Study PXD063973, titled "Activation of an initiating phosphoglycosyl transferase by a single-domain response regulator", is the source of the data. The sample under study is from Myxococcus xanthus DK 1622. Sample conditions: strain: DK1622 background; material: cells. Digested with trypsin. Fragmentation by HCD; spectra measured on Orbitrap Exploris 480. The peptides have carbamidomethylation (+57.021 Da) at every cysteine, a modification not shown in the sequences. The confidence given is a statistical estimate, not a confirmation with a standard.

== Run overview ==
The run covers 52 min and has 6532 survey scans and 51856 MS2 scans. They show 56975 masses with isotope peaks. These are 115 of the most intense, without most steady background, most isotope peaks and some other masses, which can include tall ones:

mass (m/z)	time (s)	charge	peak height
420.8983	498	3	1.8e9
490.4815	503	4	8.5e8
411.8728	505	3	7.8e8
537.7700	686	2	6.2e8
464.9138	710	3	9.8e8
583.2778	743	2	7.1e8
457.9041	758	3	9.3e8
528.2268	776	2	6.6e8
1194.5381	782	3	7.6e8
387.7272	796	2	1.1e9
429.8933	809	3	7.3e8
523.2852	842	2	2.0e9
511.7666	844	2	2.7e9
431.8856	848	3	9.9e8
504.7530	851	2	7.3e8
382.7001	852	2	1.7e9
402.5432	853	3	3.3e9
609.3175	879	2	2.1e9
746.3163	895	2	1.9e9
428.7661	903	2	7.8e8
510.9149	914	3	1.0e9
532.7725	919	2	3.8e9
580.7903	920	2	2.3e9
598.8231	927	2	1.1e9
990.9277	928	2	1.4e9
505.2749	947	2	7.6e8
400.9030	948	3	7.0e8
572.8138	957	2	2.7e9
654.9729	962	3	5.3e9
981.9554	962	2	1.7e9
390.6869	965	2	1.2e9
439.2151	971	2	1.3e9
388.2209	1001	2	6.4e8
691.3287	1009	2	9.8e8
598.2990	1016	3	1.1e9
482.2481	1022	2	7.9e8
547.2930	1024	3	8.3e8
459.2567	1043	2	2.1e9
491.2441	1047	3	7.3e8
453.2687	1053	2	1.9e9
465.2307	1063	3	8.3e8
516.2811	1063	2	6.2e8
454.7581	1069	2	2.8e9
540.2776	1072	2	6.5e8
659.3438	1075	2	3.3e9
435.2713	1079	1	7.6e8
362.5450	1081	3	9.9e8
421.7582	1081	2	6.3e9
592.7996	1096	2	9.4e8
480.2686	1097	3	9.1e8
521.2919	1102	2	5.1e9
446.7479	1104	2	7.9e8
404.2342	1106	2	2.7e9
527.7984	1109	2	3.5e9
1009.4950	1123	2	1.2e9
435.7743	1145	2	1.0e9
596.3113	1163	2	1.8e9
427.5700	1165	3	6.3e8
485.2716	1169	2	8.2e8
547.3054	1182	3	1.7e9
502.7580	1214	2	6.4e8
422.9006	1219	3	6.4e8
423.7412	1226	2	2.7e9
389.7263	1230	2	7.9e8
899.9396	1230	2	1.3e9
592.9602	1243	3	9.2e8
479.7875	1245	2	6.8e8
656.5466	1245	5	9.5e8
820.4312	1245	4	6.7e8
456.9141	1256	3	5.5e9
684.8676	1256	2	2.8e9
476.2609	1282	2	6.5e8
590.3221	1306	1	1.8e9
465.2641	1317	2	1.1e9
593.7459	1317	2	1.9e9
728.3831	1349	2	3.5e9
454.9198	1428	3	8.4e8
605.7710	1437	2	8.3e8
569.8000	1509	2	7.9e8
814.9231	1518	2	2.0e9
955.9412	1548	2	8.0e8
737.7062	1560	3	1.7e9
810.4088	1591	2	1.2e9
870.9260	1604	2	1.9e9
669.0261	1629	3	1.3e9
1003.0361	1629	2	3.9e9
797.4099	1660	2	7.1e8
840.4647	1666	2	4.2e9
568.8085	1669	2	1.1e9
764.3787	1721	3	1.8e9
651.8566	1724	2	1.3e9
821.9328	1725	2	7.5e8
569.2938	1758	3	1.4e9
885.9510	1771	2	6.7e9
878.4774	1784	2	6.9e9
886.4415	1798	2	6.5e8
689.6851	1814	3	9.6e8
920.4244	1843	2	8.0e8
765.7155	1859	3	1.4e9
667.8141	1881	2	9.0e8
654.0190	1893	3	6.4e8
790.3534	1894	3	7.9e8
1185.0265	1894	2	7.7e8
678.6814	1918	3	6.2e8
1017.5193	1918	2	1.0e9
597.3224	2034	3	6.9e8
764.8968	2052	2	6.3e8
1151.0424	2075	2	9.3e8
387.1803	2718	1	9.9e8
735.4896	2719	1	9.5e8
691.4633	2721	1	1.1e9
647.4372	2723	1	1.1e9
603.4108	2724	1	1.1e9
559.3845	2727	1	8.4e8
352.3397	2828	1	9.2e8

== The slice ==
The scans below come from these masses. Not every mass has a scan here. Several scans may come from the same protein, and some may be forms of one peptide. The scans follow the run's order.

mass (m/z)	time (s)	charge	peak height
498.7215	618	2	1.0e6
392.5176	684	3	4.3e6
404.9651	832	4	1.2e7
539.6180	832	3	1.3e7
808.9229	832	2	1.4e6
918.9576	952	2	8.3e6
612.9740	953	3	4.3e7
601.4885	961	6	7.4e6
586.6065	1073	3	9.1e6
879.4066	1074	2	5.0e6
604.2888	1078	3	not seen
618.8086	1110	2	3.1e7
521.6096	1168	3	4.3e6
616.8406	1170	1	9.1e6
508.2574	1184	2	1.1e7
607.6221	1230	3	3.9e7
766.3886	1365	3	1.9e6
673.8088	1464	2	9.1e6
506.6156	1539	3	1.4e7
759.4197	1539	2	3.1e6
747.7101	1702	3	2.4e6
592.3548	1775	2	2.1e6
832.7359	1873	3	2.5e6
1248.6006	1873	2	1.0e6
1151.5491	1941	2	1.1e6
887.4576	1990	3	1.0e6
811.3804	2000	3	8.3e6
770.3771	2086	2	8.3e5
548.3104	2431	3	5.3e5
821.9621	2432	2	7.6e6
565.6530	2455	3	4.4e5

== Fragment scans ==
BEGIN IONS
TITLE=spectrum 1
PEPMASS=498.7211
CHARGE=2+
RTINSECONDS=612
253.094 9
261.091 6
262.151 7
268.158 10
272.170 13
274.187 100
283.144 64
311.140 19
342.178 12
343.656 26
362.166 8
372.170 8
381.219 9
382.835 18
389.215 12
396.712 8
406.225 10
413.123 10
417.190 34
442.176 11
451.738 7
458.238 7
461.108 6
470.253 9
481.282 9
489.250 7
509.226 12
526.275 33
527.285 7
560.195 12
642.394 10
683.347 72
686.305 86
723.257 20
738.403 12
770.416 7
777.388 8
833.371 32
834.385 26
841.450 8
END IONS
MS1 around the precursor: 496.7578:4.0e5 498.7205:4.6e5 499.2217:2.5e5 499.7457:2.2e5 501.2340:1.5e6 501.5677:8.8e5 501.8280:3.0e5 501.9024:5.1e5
Assignment: YFCHDVR
How sure: confident
From: Fumarate hydratase class I (fumB, Q1D7K8)
Peaks accounted for:
274.187	y2 +VR
389.215	y3 +D
526.275	y4 +H
686.305	y5 +C
343.656	y5++
833.371	y6 +F
417.190	y6++
311.140	b2 +YF
723.257	b5 +CHD
283.144	a2
253.094	HD internal
413.123	CHD internal
560.195	FCHD internal

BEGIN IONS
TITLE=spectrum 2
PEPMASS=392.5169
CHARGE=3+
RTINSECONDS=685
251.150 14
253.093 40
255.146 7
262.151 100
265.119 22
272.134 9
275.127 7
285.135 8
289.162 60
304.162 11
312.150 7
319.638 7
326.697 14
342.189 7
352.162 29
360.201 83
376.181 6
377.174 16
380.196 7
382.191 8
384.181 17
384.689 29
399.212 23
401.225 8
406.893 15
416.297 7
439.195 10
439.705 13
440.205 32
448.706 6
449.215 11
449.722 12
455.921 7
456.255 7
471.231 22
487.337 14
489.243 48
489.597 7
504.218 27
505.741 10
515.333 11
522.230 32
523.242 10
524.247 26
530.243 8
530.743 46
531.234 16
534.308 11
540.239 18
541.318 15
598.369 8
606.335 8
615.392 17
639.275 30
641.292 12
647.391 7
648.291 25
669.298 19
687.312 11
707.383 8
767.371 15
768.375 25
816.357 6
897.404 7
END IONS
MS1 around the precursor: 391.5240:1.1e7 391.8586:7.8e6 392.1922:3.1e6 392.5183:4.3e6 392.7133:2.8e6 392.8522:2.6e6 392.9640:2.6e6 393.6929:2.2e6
Assignment: DHVSTFEAGGR
How sure: fairly confident
From: Fumarate hydratase class I (fumB, Q1D7K8)
Peaks accounted for:
289.162	y3 +GGR
360.201	y4 +A
489.243	y5 +E
253.093	b2 +DH
352.162	b3 +V
439.195	b4 +S
540.239	b5 +T
687.312	b6 +F
816.357	b7 +E
272.134	y3-NH3
342.189	y4-H2O
471.231	y5-H2O
522.230	b5-H2O
669.298	b6-H2O

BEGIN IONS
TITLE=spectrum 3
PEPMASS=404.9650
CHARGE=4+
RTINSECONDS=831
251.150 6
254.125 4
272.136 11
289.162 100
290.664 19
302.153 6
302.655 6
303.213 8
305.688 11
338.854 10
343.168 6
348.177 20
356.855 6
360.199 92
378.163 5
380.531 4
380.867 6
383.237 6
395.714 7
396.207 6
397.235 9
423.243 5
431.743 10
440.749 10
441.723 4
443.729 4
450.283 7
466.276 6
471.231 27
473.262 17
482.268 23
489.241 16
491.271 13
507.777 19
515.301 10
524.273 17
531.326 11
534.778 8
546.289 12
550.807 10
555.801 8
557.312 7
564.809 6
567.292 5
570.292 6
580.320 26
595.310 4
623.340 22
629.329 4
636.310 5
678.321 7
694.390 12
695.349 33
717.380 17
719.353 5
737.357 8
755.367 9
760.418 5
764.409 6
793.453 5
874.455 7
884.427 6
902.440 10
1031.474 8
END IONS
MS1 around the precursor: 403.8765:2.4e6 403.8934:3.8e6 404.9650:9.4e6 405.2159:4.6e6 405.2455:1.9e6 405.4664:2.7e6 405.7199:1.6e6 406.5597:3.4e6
Relative to scan 2, this peptide measures about 441.30 Da heavier. Shared peaks include that scan's y3, y4 and y5. Moved by the same mass: that scan's b2 to 694.390 (b6 here), b3 to 793.453 (b7 here).
Assignment: LLSKDHVSTFEAGGR
How sure: confident
From: Fumarate hydratase class I (fumB, Q1D7K8)
Peaks accounted for:
289.162	y3 +GGR
360.199	y4 +A
489.241	y5 +E
636.310	y6 +F
737.357	y7 +T
694.390	b6
793.453	b7 +V
397.235	b7++
440.749	b8++ +S
491.271	b9++ +T
564.809	b10++ +F
629.329	b11++ +E
272.136	y3-NH3
343.168	y4-NH3
471.231	y5-H2O
719.353	y7-H2O
431.743	b8-H2O++
482.268	b9-H2O++
555.801	b10-H2O++

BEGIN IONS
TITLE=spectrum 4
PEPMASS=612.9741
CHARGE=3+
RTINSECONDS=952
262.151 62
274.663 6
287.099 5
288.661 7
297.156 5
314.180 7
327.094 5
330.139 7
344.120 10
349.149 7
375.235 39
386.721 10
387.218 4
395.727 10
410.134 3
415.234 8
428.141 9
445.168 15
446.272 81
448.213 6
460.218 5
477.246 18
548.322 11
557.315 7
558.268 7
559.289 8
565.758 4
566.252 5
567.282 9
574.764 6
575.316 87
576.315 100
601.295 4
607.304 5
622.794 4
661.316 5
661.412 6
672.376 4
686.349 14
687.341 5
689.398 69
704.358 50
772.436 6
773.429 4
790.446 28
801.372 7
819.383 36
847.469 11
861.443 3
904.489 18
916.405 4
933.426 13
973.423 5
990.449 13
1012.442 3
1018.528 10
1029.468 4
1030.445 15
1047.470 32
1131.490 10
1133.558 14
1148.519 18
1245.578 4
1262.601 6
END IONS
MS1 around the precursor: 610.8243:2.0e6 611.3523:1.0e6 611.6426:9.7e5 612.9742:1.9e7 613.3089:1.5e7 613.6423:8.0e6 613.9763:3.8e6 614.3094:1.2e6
Assignment: KGQYVITGGNDEEAISR
How sure: confident
From: Fumarate hydratase class I (fumB, Q1D7K8)
Peaks accounted for:
262.151	y2 +SR
375.235	y3 +I
446.272	y4 +A
575.316	y5 +E
704.358	y6 +E
819.383	y7 +D
933.426	y8 +N
990.449	y9 +G
1047.470	y10 +G
1148.519	y11 +T
574.764	y11++
314.180	b3 +KGQ
477.246	b4 +Y
576.315	b5 +V
288.661	b5++
689.398	b6 +I
790.446	b7 +T
395.727	b7++
847.469	b8 +G
904.489	b9 +G
1018.528	b10 +N
1133.558	b11 +D
567.282	b11++
1262.601	b12 +E
686.349	y6-H2O
801.372	y7-H2O
916.405	y8-NH3
973.423	y9-NH3
1029.468	y10-H2O
1030.445	y10-NH3
1131.490	y11-NH3
565.758	y11-H2O++
566.252	y11-NH3++
297.156	b3-NH3
460.218	b4-NH3
559.289	b5-NH3
672.376	b6-NH3
772.436	b7-H2O
386.721	b7-H2O++
415.234	b8-H2O++
1245.578	b12-NH3
622.794	b12-H2O++
548.322	a5
607.304	precursor-NH3+++
287.099	GND internal
330.139	TGGN internal
344.120	GGND internal
349.149	GQY internal

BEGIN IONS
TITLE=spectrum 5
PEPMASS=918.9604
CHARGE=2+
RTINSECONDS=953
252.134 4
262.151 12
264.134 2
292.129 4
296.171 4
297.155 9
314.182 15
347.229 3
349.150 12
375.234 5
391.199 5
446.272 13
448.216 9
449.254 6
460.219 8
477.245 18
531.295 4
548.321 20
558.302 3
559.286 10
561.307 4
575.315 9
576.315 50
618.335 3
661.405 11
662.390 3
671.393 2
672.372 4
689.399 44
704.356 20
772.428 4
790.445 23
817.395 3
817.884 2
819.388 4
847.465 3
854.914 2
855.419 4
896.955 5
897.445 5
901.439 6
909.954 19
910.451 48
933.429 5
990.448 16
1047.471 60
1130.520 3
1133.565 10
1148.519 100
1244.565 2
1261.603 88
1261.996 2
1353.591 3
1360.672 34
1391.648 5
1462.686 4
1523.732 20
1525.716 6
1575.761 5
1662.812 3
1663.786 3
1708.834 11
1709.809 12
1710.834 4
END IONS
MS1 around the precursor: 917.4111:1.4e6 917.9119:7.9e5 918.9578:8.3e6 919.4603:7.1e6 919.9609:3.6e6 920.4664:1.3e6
Same neutral mass as scan 4, in a different charge state and at about the same time. Shared peaks include scan 4's y4, y5, y6, y7, y8, y9, y10 and y11.
Assignment: KGQYVITGGNDEEAISR
How sure: confident
From: Fumarate hydratase class I (fumB, Q1D7K8)
Peaks accounted for:
262.151	y2 +SR
375.234	y3 +I
446.272	y4 +A
575.315	y5 +E
704.356	y6 +E
819.388	y7 +D
933.429	y8 +N
990.448	y9 +G
1047.471	y10 +G
1148.519	y11 +T
1261.603	y12 +I
1360.672	y13 +V
1523.732	y14 +Y
1708.834	y16 +GQ
854.914	y16++
314.182	b3 +KGQ
477.245	b4 +Y
576.315	b5 +V
689.399	b6 +I
790.445	b7 +T
847.465	b8 +G
1133.565	b11 +GND
1391.648	b13 +EE
1462.686	b14 +A
1575.761	b15 +I
1662.812	b16 +S
1130.520	y11-H2O
1244.565	y12-NH3
817.395	y15-H2O++
817.884	y15-NH3++
296.171	b3-H2O
297.155	b3-NH3
460.219	b4-NH3
558.302	b5-H2O
559.286	b5-NH3
671.393	b6-H2O
672.372	b6-NH3
772.428	b7-H2O
449.254	a4
548.321	a5
661.405	a6
909.954	precursor-H2O++
910.451	precursor-NH3++
264.134	QY-CO internal
292.129	QY internal
349.150	GQY internal
391.199	QYV internal
448.216	GQYV internal
855.419	y16++ isotope

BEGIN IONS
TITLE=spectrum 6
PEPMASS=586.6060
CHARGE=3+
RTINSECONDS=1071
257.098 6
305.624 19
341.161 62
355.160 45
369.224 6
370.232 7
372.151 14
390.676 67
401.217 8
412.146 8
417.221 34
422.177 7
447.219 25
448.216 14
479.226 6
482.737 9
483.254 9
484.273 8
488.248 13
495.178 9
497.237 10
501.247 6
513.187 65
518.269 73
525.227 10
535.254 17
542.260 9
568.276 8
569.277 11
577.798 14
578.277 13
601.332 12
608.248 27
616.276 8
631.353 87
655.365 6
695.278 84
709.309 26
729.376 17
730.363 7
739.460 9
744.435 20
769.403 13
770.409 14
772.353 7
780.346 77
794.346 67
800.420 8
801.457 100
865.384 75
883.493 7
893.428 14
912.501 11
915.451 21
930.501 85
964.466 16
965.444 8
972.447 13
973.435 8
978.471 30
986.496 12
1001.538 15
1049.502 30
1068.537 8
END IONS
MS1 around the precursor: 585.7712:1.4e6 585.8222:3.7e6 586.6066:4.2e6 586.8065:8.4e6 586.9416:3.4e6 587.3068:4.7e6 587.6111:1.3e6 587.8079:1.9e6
Assignment: HGASCPVAIAVSCSADR
How sure: confident
From: Fumarate hydratase class I (fumB, Q1D7K8)
Peaks accounted for:
448.216	y4
608.248	y5 +C
695.278	y6 +S
794.346	y7 +V
865.384	y8 +A
978.471	y9 +I
1049.502	y10 +A
513.187	b5
257.098	b5++
305.624	b6++ +P
709.309	b7 +V
355.160	b7++
780.346	b8 +A
390.676	b8++
893.428	b9 +I
447.219	b9++
964.466	b10 +A
482.737	b10++
495.178	b5-H2O
Likely co-fragmented peptide: NGAEGLLTGANR/2 at m/z 586.80, with b4 372.151, y4 417.221, y5 518.269, b6 542.260, y6 631.353, y7 744.435, y8 801.457, y9 930.501, y10 1001.538

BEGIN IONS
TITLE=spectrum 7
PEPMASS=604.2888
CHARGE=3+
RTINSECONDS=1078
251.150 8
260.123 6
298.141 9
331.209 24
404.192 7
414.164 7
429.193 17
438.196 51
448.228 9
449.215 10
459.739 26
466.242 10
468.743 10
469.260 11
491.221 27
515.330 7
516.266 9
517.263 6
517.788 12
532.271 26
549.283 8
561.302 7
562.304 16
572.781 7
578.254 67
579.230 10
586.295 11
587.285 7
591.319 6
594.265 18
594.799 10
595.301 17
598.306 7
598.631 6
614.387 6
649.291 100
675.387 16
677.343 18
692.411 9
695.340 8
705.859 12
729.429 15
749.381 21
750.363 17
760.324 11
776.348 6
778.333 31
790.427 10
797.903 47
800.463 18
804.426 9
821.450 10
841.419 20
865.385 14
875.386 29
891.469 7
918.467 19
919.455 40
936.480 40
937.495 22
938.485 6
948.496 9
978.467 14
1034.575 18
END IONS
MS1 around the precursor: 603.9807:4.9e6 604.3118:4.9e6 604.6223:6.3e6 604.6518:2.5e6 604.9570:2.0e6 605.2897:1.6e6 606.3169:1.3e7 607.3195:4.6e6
Assignment: QLSHILEDPEASSNDR
How sure: confident
From: Fumarate hydratase class I (fumB, Q1D7K8)
Peaks accounted for:
404.192	y3 +NDR
491.221	y4 +S
578.254	y5 +S
649.291	y6 +A
778.333	y7 +E
875.386	y8 +P
438.196	y8++
466.242	b4
692.411	b6 +IL
821.450	b7 +E
936.480	b8 +D
468.743	b8++
760.324	y7-H2O
429.193	y8-H2O++
448.228	b4-H2O
449.215	b4-NH3
562.304	b5-NH3
675.387	b6-NH3
804.426	b7-NH3
918.467	b8-H2O
919.455	b8-NH3
459.739	b8-H2O++
572.781	b10-H2O++
695.340	b13-H2O++
251.150	HI internal
298.141	PEA internal
Likely co-fragmented peptide: KSPSGGDFPHADVVAVAR/3 at m/z 603.98, with y5 515.330, y7 729.429, y8 800.463, y10 1034.575

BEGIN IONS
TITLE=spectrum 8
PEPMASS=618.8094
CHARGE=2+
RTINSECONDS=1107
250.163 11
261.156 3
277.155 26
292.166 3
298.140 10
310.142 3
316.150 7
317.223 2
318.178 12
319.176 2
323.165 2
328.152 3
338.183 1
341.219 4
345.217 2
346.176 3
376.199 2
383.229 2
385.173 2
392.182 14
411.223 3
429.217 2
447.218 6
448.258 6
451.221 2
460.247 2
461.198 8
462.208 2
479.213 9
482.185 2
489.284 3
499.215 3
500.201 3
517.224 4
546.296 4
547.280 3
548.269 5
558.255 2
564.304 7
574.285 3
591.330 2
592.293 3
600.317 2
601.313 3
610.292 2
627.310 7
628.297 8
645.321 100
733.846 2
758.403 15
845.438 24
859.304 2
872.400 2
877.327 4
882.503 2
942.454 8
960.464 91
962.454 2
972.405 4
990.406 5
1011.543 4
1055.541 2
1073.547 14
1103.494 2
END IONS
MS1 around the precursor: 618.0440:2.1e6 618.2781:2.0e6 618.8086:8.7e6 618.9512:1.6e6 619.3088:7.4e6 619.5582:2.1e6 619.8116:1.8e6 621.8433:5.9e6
Assignment: YLDSLPTEGNK
How sure: confident
From: Fumarate hydratase class I (fumB, Q1D7K8)
Peaks accounted for:
261.156	y2 +NK
318.178	y3 +G
447.218	y4 +E
548.269	y5 +T
645.321	y6 +P
323.165	y6++
758.403	y7 +L
845.438	y8 +S
960.464	y9 +D
1073.547	y10 +L
277.155	b2 +YL
392.182	b3 +D
479.213	b4 +S
592.293	b5 +L
627.310	y6-H2O
628.297	y6-NH3
942.454	y9-H2O
1055.541	y10-H2O
461.198	b4-H2O
574.285	b5-H2O
451.221	a4
564.304	a5
610.292	precursor-NH3++
298.140	LDS-H2O internal
310.142	PTE-H2O internal
316.150	LDS internal
328.152	PTE internal
385.173	PTEG internal
499.215	PTEGN internal

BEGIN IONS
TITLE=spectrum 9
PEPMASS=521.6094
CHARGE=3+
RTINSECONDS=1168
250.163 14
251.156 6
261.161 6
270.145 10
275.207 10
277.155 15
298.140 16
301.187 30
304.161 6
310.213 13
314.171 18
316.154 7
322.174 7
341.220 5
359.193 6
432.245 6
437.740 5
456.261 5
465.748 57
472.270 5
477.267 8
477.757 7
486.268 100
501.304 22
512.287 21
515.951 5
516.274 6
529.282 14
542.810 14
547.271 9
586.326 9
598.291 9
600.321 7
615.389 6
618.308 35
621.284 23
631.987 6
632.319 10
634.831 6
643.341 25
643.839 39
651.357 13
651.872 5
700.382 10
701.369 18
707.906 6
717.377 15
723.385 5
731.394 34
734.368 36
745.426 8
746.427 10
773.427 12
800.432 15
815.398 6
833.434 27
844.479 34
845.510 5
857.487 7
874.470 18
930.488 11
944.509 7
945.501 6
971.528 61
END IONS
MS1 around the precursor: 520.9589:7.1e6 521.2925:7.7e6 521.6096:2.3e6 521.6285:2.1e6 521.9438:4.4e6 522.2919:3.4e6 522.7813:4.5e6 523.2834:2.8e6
Compared with scan 8, this peptide measures about 326.20 Da heavier. The peaks in common include that scan's b2. Shifted by that mass, divided by the ion's charge: that scan's y4 to 773.427 (y7 here), y5 to 874.470 (y8 here), y6 to 971.528 (y9 here), y6++ to 486.268 (y9++ here).
Assignment: YLDSLPTEGNKLGR
How sure: confident
From: Fumarate hydratase class I (fumB, Q1D7K8)
Peaks accounted for:
773.427	y7
874.470	y8 +T
437.740	y8++
971.528	y9 +P
486.268	y9++
542.810	y10++ +L
586.326	y11++ +S
643.839	y12++ +D
700.382	y13++ +L
277.155	b2 +YL
477.267	y9-H2O++
477.757	y9-NH3++
634.831	y12-H2O++
Likely co-fragmented peptide: FLDKLAGVTDPEKK/3 at m/z 520.96, with b2 261.161, y2 275.207, y4 501.304, y6 717.377, b7 745.426, y9 944.509

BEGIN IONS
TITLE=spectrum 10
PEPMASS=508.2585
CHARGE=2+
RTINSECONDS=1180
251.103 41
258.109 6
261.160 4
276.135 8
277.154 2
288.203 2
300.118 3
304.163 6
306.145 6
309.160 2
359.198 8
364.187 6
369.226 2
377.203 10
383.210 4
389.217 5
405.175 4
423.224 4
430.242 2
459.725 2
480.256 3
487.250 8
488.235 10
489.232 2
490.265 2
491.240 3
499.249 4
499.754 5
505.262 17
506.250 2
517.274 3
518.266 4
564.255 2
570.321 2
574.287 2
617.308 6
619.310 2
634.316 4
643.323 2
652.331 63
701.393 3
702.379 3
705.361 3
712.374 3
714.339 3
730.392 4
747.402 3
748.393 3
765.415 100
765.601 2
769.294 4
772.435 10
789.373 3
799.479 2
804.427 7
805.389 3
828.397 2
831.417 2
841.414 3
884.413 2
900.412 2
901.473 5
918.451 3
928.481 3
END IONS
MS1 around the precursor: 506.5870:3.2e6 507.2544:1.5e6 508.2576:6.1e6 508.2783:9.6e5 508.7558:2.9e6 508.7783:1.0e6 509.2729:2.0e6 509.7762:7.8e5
Assignment: SYLFQETK
How sure: confident
From: Fumarate hydratase class I (fumB, Q1D7K8)
Peaks accounted for:
377.203	y3 +ETK
505.262	y4 +Q
652.331	y5 +F
765.415	y6 +L
383.210	y6++
928.481	y7 +Y
251.103	b2 +SY
364.187	b3 +L
487.250	y4-H2O
488.235	y4-NH3
634.316	y5-H2O
747.402	y6-H2O
748.393	y6-NH3
499.249	precursor-H2O++
258.109	QE internal
261.160	LF internal
276.135	FQ internal
277.154	YL internal
389.217	LFQ internal
405.175	FQE internal

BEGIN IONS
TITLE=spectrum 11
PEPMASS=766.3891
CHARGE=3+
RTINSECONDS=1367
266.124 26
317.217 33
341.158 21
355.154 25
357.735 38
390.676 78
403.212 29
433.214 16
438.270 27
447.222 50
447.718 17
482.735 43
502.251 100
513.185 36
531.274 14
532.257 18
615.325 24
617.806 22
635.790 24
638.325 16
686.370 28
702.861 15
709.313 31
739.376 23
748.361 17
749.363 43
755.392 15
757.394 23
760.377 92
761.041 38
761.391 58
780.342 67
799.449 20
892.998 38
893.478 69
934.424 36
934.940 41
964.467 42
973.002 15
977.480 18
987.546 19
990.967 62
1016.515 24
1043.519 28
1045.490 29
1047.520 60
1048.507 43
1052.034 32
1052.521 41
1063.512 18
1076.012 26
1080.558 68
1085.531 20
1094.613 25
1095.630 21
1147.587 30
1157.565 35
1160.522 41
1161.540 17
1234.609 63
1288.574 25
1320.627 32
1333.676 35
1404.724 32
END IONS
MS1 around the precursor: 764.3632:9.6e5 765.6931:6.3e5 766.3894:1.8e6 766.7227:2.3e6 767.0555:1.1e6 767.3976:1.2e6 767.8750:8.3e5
Against scan 6, this peptide measures about 539.35 Da heavier. Recurring here: scan 6's b5, b7, b7++, b8, b8++, b9++, b10 and b10++. Moved by the same mass: scan 6's y4 to 987.546 (y9 here), y5 to 1147.587 (y10 here), y6 to 1234.609 (y11 here), y7 to 1333.676 (y12 here), y8 to 1404.724 (y13 here).
Assignment: HGASCPVAIAVSCSADRQILGK
How sure: confident
From: Fumarate hydratase class I (fumB, Q1D7K8)
Peaks accounted for:
317.217	y3 +LGK
357.735	y6++ +RQI
987.546	y9 +SAD
1147.587	y10 +C
1234.609	y11 +S
617.806	y11++
1333.676	y12 +V
1404.724	y13 +A
702.861	y13++
892.998	y17++
973.002	y18++ +C
1016.515	y19++ +S
1052.034	y20++ +A
1080.558	y21++ +G
266.124	b3 +HGA
513.185	b5 +SC
709.313	b7 +PV
355.154	b7++
780.342	b8 +A
390.676	b8++
447.222	b9++ +I
964.467	b10 +A
482.735	b10++
934.424	b18++
990.967	b19++ +I
1047.520	b20++ +L
1076.012	b21++ +G
1043.519	y20-NH3++
760.377	precursor-H2O+++

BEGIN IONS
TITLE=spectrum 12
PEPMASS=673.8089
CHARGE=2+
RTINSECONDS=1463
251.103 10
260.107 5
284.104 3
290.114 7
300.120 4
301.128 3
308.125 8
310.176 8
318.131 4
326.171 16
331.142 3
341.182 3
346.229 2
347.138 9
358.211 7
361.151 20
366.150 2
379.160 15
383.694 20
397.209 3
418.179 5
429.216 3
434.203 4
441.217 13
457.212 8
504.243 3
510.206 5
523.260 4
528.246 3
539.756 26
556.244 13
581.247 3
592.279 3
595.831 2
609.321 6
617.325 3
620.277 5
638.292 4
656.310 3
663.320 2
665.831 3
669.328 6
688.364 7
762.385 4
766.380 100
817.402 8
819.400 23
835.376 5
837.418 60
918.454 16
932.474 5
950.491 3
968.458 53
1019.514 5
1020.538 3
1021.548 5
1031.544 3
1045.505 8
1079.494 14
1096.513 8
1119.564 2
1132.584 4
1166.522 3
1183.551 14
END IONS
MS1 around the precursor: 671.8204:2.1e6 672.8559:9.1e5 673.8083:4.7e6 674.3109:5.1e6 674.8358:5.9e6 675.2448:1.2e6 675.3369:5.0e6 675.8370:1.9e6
Assignment: YSQMAPLDMYK
How sure: confident
From: Fumarate hydratase class I (fumB, Q1D7K8)
Peaks accounted for:
310.176	y2 +YK
441.217	y3 +M
556.244	y4 +D
669.328	y5 +L
766.380	y6 +P
383.694	y6++
837.418	y7 +A
968.458	y8 +M
1096.513	y9 +Q
1183.551	y10 +S
592.279	y10++
251.103	b2 +YS
379.160	b3 +Q
510.206	b4 +M
819.400	y7-H2O
1079.494	y9-NH3
539.756	y9-H2O++
1166.522	y10-NH3
361.151	b3-H2O
260.107	QM internal
326.171	PLD internal
331.142	QMA internal
347.138	SQM internal
397.209	APLD internal
457.212	PLDM internal
620.277	PLDMY internal

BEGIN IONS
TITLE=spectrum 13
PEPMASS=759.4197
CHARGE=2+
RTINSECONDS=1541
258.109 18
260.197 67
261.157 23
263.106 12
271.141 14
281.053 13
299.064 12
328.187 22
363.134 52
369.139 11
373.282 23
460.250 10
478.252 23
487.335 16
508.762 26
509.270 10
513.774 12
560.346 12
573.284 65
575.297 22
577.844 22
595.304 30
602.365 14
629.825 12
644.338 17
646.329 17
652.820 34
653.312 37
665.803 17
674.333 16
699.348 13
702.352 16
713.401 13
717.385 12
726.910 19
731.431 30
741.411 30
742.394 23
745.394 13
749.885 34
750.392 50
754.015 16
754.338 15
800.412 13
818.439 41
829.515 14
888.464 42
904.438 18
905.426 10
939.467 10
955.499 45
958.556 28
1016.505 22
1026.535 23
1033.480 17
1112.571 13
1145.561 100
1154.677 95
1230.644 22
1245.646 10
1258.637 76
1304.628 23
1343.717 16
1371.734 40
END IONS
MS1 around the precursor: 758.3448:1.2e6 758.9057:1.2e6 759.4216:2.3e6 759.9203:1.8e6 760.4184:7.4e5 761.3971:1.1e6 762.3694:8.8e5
Assignment: GFRDVALEQEILK
How sure: confident
From: Fumarate hydratase class I (fumB, Q1D7K8)
Peaks accounted for:
260.197	y2 +LK
373.282	y3 +I
575.297	b5
646.329	b6 +A
888.464	b8 +LE
1016.505	b9 +Q
508.762	b9++
1145.561	b10 +E
573.284	b10++
1258.637	b11 +I
629.825	b11++
1371.734	b12 +L
741.411	b7-H2O
742.394	b7-NH3
1230.644	a11

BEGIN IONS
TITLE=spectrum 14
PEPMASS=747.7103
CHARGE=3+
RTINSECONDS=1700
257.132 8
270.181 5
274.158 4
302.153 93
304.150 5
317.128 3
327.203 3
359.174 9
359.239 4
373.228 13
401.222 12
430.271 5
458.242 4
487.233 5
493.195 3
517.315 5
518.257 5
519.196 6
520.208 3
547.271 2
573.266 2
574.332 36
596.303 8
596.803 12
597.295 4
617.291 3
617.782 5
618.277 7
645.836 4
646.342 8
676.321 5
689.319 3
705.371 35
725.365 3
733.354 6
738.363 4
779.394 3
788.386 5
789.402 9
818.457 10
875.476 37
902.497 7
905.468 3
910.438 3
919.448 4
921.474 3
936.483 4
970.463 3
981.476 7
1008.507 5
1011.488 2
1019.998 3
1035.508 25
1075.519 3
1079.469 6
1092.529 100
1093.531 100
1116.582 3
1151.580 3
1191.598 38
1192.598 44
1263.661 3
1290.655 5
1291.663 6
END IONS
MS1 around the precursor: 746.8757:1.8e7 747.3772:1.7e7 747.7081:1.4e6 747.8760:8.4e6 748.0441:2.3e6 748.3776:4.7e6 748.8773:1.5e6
Relative to scan 7, this peptide measures about 430.26 Da heavier. Recurring here: that scan's b8. Moved by the same mass: scan 7's y4 to 921.474 (y8 here), y5 to 1008.507 (y9 here).
Assignment: QLSHILEDPEASSNDRFVAL
How sure: tentative
From: Fumarate hydratase class I (fumB, Q1D7K8), if the peptide is right
Peaks accounted for:
921.474	y8
1008.507	y9 +S
936.483	b8
970.463	b17++
1019.998	b18++ +V
919.448	b8-NH3
1011.488	b18-NH3++

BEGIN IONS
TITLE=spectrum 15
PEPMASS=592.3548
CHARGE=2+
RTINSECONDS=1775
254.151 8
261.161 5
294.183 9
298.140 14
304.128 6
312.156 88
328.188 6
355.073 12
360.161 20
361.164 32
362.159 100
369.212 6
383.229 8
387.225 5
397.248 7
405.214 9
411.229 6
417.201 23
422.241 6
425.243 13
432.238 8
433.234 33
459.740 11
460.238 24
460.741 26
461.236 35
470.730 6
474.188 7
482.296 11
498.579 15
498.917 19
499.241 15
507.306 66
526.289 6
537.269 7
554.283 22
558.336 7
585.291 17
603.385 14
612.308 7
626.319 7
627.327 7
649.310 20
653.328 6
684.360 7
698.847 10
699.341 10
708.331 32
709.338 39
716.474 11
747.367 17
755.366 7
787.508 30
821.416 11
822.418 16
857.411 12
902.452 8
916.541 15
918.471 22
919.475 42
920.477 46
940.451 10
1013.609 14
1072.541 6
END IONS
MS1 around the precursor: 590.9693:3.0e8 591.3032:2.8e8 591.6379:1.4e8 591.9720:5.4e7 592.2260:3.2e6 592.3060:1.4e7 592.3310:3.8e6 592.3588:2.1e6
Assignment: VAPEALTLLTR
How sure: fairly confident
From: Fumarate hydratase class I (fumB, Q1D7K8)
Peaks accounted for:
603.385	y5
716.474	y6 +L
787.508	y7 +A
916.541	y8 +E
1013.609	y9 +P
507.306	y9++

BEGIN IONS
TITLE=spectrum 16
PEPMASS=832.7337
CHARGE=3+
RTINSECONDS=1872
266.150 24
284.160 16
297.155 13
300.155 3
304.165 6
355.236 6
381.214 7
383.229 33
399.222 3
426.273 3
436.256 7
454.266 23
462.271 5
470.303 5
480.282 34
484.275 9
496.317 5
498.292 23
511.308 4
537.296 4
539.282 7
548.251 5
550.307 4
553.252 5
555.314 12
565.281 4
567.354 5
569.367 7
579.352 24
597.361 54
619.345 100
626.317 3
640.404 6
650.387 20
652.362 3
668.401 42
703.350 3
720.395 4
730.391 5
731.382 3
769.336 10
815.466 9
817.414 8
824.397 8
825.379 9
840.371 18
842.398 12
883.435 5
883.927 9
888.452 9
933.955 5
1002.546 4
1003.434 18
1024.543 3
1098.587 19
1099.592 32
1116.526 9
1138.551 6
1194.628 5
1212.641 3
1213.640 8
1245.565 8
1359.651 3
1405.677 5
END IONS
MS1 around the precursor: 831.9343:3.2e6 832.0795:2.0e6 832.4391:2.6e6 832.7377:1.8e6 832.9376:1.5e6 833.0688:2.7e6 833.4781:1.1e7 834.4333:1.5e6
Assignment: EVNTGNNLPAQIELYATDGDAYK
How sure: fairly confident
From: Fumarate hydratase class I (fumB, Q1D7K8)
Peaks accounted for:
381.214	y3 +AYK
769.336	y7
840.371	y8 +A
1003.434	y9 +Y
1116.526	y10 +L
1245.565	y11 +E
842.398	b8
1138.551	b11 +PAQ
824.397	b8-H2O
825.379	b8-NH3

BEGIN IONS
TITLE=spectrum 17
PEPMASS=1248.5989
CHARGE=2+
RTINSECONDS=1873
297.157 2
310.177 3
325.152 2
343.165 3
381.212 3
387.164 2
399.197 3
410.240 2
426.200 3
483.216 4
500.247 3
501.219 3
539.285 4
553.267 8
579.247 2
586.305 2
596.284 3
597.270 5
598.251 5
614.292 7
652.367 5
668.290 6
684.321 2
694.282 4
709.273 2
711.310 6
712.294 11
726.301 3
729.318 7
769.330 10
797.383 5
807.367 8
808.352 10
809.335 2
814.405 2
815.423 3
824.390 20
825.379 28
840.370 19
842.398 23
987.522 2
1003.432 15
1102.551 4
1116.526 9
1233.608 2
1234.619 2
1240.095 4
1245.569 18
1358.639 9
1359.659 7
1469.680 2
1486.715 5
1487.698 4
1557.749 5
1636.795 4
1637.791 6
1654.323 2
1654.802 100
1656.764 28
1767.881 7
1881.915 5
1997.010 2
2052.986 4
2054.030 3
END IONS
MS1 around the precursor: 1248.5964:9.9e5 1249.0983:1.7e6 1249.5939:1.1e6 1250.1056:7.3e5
Same neutral mass as scan 16, at another charge and at about the same time. Recurring here: that scan's b8, y3, y7, y8, y9, y10 and y11.
Assignment: EVNTGNNLPAQIELYATDGDAYK
How sure: confident
From: Fumarate hydratase class I (fumB, Q1D7K8)
Peaks accounted for:
310.177	y2 +YK
381.212	y3 +A
553.267	y5 +GD
668.290	y6 +D
769.330	y7 +T
840.370	y8 +A
1003.432	y9 +Y
1116.526	y10 +L
1245.569	y11 +E
1358.639	y12 +I
1486.715	y13 +Q
1557.749	y14 +A
1654.802	y15 +P
1767.881	y16 +L
1881.915	y17 +N
2052.986	y19 +GN
343.165	b3 +EVN
729.318	b7
842.398	b8 +L
614.292	y11-H2O++
1469.680	y13-NH3
1636.795	y15-H2O
1637.791	y15-NH3
325.152	b3-H2O
426.200	b4-H2O
483.216	b5-H2O
597.270	b6-H2O
598.251	b6-NH3
711.310	b7-H2O
712.294	b7-NH3
824.390	b8-H2O
825.379	b8-NH3
1233.608	b12-H2O
1234.619	b12-NH3
814.405	a8
1240.095	precursor-NH3++
297.157	PAQ internal
387.164	NTGN internal
399.197	GNNL internal
410.240	LPAQ internal
539.285	PAQIE internal
652.367	PAQIEL internal

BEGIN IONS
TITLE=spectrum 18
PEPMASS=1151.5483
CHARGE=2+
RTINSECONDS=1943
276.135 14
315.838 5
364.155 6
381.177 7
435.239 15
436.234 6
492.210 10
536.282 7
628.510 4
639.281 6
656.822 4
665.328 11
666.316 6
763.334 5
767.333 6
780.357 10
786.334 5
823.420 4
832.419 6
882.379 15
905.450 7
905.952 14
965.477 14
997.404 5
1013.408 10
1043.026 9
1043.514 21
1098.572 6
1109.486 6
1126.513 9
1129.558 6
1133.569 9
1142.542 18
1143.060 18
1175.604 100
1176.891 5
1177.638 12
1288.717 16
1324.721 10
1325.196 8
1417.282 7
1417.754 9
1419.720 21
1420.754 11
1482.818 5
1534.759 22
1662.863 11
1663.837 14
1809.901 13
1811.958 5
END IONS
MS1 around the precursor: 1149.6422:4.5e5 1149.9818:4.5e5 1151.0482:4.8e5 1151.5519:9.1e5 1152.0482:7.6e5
Assignment: TDFQFQDMLPLGKDETPYR isolated at M+1
How sure: confident
From: Fumarate hydratase class I (fumB, Q1D7K8)
Peaks accounted for:
435.239	y3 +PYR
536.282	y4 +T
665.328	y5 +E
780.357	y6 +D
965.477	y8 +GK
1175.604	y10 +PL
1288.717	y11 +L
1419.720	y12 +M
1534.759	y13 +D
1809.901	y15 +FQ
905.450	y15++
1043.026	y17++ +FQ
364.155	b3 +TDF
492.210	b4 +Q
639.281	b5 +F
767.333	b6 +Q
882.379	b7 +D
1013.408	b8 +M
1126.513	b9 +L
763.334	y6-NH3
1109.486	b9-NH3
1142.542	precursor-NH3++
276.135	FQ internal
905.952	y15++ isotope

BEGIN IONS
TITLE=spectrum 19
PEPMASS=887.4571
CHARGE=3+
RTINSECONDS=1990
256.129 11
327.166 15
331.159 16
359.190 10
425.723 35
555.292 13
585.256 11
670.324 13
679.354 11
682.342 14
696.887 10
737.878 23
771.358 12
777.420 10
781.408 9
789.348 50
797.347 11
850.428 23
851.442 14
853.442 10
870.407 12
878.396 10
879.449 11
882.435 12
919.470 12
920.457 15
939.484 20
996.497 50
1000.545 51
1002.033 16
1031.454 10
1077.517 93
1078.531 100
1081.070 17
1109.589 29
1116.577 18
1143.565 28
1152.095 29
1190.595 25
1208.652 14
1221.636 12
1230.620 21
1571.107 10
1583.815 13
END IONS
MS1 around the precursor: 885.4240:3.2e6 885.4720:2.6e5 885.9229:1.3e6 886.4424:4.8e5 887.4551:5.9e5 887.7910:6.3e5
Assignment: SLGTAACPPYHLAIVIGGTSAEYALK
How sure: fairly confident
From: Fumarate hydratase class I (fumB, Q1D7K8)
Peaks accounted for:
781.408	y7
939.484	y9 +GT
996.497	y10 +G
1109.589	y11 +I
555.292	y11++
1208.652	y12 +V
696.887	y14++ +AI
1000.545	y19++
1230.620	y24++
359.190	b4
670.324	b13++
1221.636	y24-H2O++
679.354	PPYHLA internal

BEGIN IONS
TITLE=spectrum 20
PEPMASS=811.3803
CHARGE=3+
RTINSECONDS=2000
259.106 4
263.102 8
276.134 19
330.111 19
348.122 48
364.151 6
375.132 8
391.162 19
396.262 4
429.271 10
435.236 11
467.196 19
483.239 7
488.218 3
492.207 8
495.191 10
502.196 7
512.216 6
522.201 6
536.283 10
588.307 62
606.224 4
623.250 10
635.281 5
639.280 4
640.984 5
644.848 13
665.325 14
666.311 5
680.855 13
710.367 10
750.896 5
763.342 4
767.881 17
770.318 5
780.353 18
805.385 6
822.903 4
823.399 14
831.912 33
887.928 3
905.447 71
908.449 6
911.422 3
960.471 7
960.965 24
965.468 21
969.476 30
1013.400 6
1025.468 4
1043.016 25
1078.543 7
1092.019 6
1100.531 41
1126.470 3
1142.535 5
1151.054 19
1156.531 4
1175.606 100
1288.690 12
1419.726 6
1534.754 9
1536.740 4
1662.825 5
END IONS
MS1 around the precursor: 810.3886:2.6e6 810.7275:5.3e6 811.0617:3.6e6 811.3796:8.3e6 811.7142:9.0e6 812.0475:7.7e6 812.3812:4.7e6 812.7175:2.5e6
Assignment: MTDFQFQDMLPLGKDETPYR
How sure: confident
From: Fumarate hydratase class I (fumB, Q1D7K8)
Peaks accounted for:
435.236	y3 +PYR
536.283	y4 +T
665.325	y5 +E
780.353	y6 +D
908.449	y7 +K
965.468	y8 +G
483.239	y8++
1078.543	y9 +L
1175.606	y10 +P
588.307	y10++
1288.690	y11 +L
644.848	y11++
1419.726	y12 +M
710.367	y12++
1534.754	y13 +D
767.881	y13++
1662.825	y14 +Q
831.912	y14++
905.447	y15++ +F
969.476	y16++ +Q
1043.016	y17++ +F
1100.531	y18++ +D
1151.054	y19++ +T
348.122	b3 +MTD
495.191	b4 +F
623.250	b5 +Q
770.318	b6 +F
1013.400	b8 +QD
822.903	y14-H2O++
823.399	y14-NH3++
960.471	y16-H2O++
960.965	y16-NH3++
1092.019	y18-NH3++
1142.535	y19-NH3++
330.111	b3-H2O
606.224	b5-NH3
467.196	a4
805.385	precursor-H2O+++
263.102	DF internal
276.134	FQ internal
364.151	TDF internal
375.132	QDM internal
391.162	DFQ internal
396.262	PLGK internal
488.218	QDML internal
492.207	TDFQ internal
522.201	FQDM internal

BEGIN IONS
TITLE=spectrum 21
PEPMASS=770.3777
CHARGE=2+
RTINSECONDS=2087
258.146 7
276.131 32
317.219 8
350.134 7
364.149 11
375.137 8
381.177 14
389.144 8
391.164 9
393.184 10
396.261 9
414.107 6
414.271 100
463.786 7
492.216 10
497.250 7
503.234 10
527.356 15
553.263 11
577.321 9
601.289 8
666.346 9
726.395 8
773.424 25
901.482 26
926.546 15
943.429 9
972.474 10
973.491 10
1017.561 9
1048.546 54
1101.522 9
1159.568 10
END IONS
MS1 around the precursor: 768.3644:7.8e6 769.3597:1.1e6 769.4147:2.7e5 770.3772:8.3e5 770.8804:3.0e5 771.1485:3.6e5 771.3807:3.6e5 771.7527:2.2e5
Assignment: TDFQFQDMLPLGK
How sure: confident
From: Fumarate hydratase class I (fumB, Q1D7K8)
Peaks accounted for:
317.219	y3 +LGK
414.271	y4 +P
527.356	y5 +L
773.424	y7 +DM
901.482	y8 +Q
1048.546	y9 +F
364.149	b3 +TDF
396.261	y4-H2O
391.164	DFQ internal

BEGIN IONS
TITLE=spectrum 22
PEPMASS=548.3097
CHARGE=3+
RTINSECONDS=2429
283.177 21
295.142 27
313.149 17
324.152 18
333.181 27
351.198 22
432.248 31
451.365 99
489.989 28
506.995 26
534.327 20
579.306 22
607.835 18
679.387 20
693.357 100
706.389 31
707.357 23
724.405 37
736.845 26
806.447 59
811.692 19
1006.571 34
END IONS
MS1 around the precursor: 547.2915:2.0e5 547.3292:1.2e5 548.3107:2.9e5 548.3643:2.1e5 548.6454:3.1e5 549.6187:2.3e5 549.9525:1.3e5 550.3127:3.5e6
Assignment: ALLNPQSLLNFVDAK
How sure: confident
From: Fumarate hydratase class I (fumB, Q1D7K8)
Peaks accounted for:
333.181	y3 +DAK
432.248	y4 +V
579.306	y5 +F
693.357	y6 +N
806.447	y7 +L
1006.571	y9 +SL
724.405	b7
607.835	y11-NH3++
706.389	b7-H2O

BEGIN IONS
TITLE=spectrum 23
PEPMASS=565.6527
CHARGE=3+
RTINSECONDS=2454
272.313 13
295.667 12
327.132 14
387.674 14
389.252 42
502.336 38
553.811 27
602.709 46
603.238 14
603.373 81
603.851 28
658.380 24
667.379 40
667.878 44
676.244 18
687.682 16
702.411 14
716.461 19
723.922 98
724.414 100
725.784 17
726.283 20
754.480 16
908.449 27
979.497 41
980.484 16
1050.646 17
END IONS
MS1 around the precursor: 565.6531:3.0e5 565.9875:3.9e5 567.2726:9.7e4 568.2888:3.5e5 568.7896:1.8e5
Assignment: TFLQVAPEALTLLTR with a sodium ion in place of a proton (+21.982 Da); the site is not settled
How sure: fairly confident
From: Fumarate hydratase class I (fumB, Q1D7K8)
Peaks accounted for:
389.252	y3 +LTR
502.336	y4 +L
603.373	y5 +T
716.461	y6 +L
553.811	y10++
667.379	y12++ +QV
723.922	y13++ +L
908.449	b8
979.497	b9 +A
658.380	y12-H2O++
667.878	y12++ isotope

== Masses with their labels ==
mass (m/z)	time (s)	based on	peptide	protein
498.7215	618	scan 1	YFCHDVR	fumB
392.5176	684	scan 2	DHVSTFEAGGR	fumB
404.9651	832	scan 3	LLSKDHVSTFEAGGR	fumB
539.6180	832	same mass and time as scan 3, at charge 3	LLSKDHVSTFEAGGR	fumB
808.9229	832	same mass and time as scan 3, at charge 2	LLSKDHVSTFEAGGR	fumB
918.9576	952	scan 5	KGQYVITGGNDEEAISR	fumB
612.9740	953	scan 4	KGQYVITGGNDEEAISR	fumB
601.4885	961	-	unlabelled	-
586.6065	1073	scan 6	HGASCPVAIAVSCSADR	fumB
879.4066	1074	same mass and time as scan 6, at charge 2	HGASCPVAIAVSCSADR	fumB
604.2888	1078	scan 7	QLSHILEDPEASSNDR	fumB
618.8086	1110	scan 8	YLDSLPTEGNK	fumB
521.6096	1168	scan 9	YLDSLPTEGNKLGR	fumB
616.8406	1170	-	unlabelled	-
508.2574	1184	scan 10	SYLFQETK	fumB
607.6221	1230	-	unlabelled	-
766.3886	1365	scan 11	HGASCPVAIAVSCSADRQILGK	fumB
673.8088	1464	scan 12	YSQMAPLDMYK	fumB
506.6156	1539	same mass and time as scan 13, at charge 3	GFRDVALEQEILK	fumB
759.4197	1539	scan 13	GFRDVALEQEILK	fumB
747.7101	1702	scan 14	QLSHILEDPEASSNDRFVAL (uncertain)	fumB, if the peptide is right
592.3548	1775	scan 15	VAPEALTLLTR	fumB
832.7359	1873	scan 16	EVNTGNNLPAQIELYATDGDAYK	fumB
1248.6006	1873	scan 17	EVNTGNNLPAQIELYATDGDAYK	fumB
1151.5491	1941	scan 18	TDFQFQDMLPLGKDETPYR isolated at M+1	fumB
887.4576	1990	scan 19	SLGTAACPPYHLAIVIGGTSAEYALK	fumB
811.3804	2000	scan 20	MTDFQFQDMLPLGKDETPYR	fumB
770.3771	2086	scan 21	TDFQFQDMLPLGK	fumB
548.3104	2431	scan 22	ALLNPQSLLNFVDAK	fumB
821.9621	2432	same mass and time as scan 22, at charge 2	ALLNPQSLLNFVDAK	fumB
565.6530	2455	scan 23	TFLQVAPEALTLLTR, carrying a sodium ion in place of a proton (+21.982 Da) at an undetermined site	fumB

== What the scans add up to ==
- Scans 1, 2, 3, 4, 5, 6, 7, 8, 9, 10, 11, 12, 13, 15, 16, 17, 18, 19, 20, 21, 22 and 23: 20 peptides of Fumarate hydratase class I (fumB, Q1D7K8). These scans cover residues 25-74, 91-106, 139-155, 168-201, 215-237, 240-265, 274-300, 315-321 and 328-349 of its 569 residues. Scan 14 may belong here too.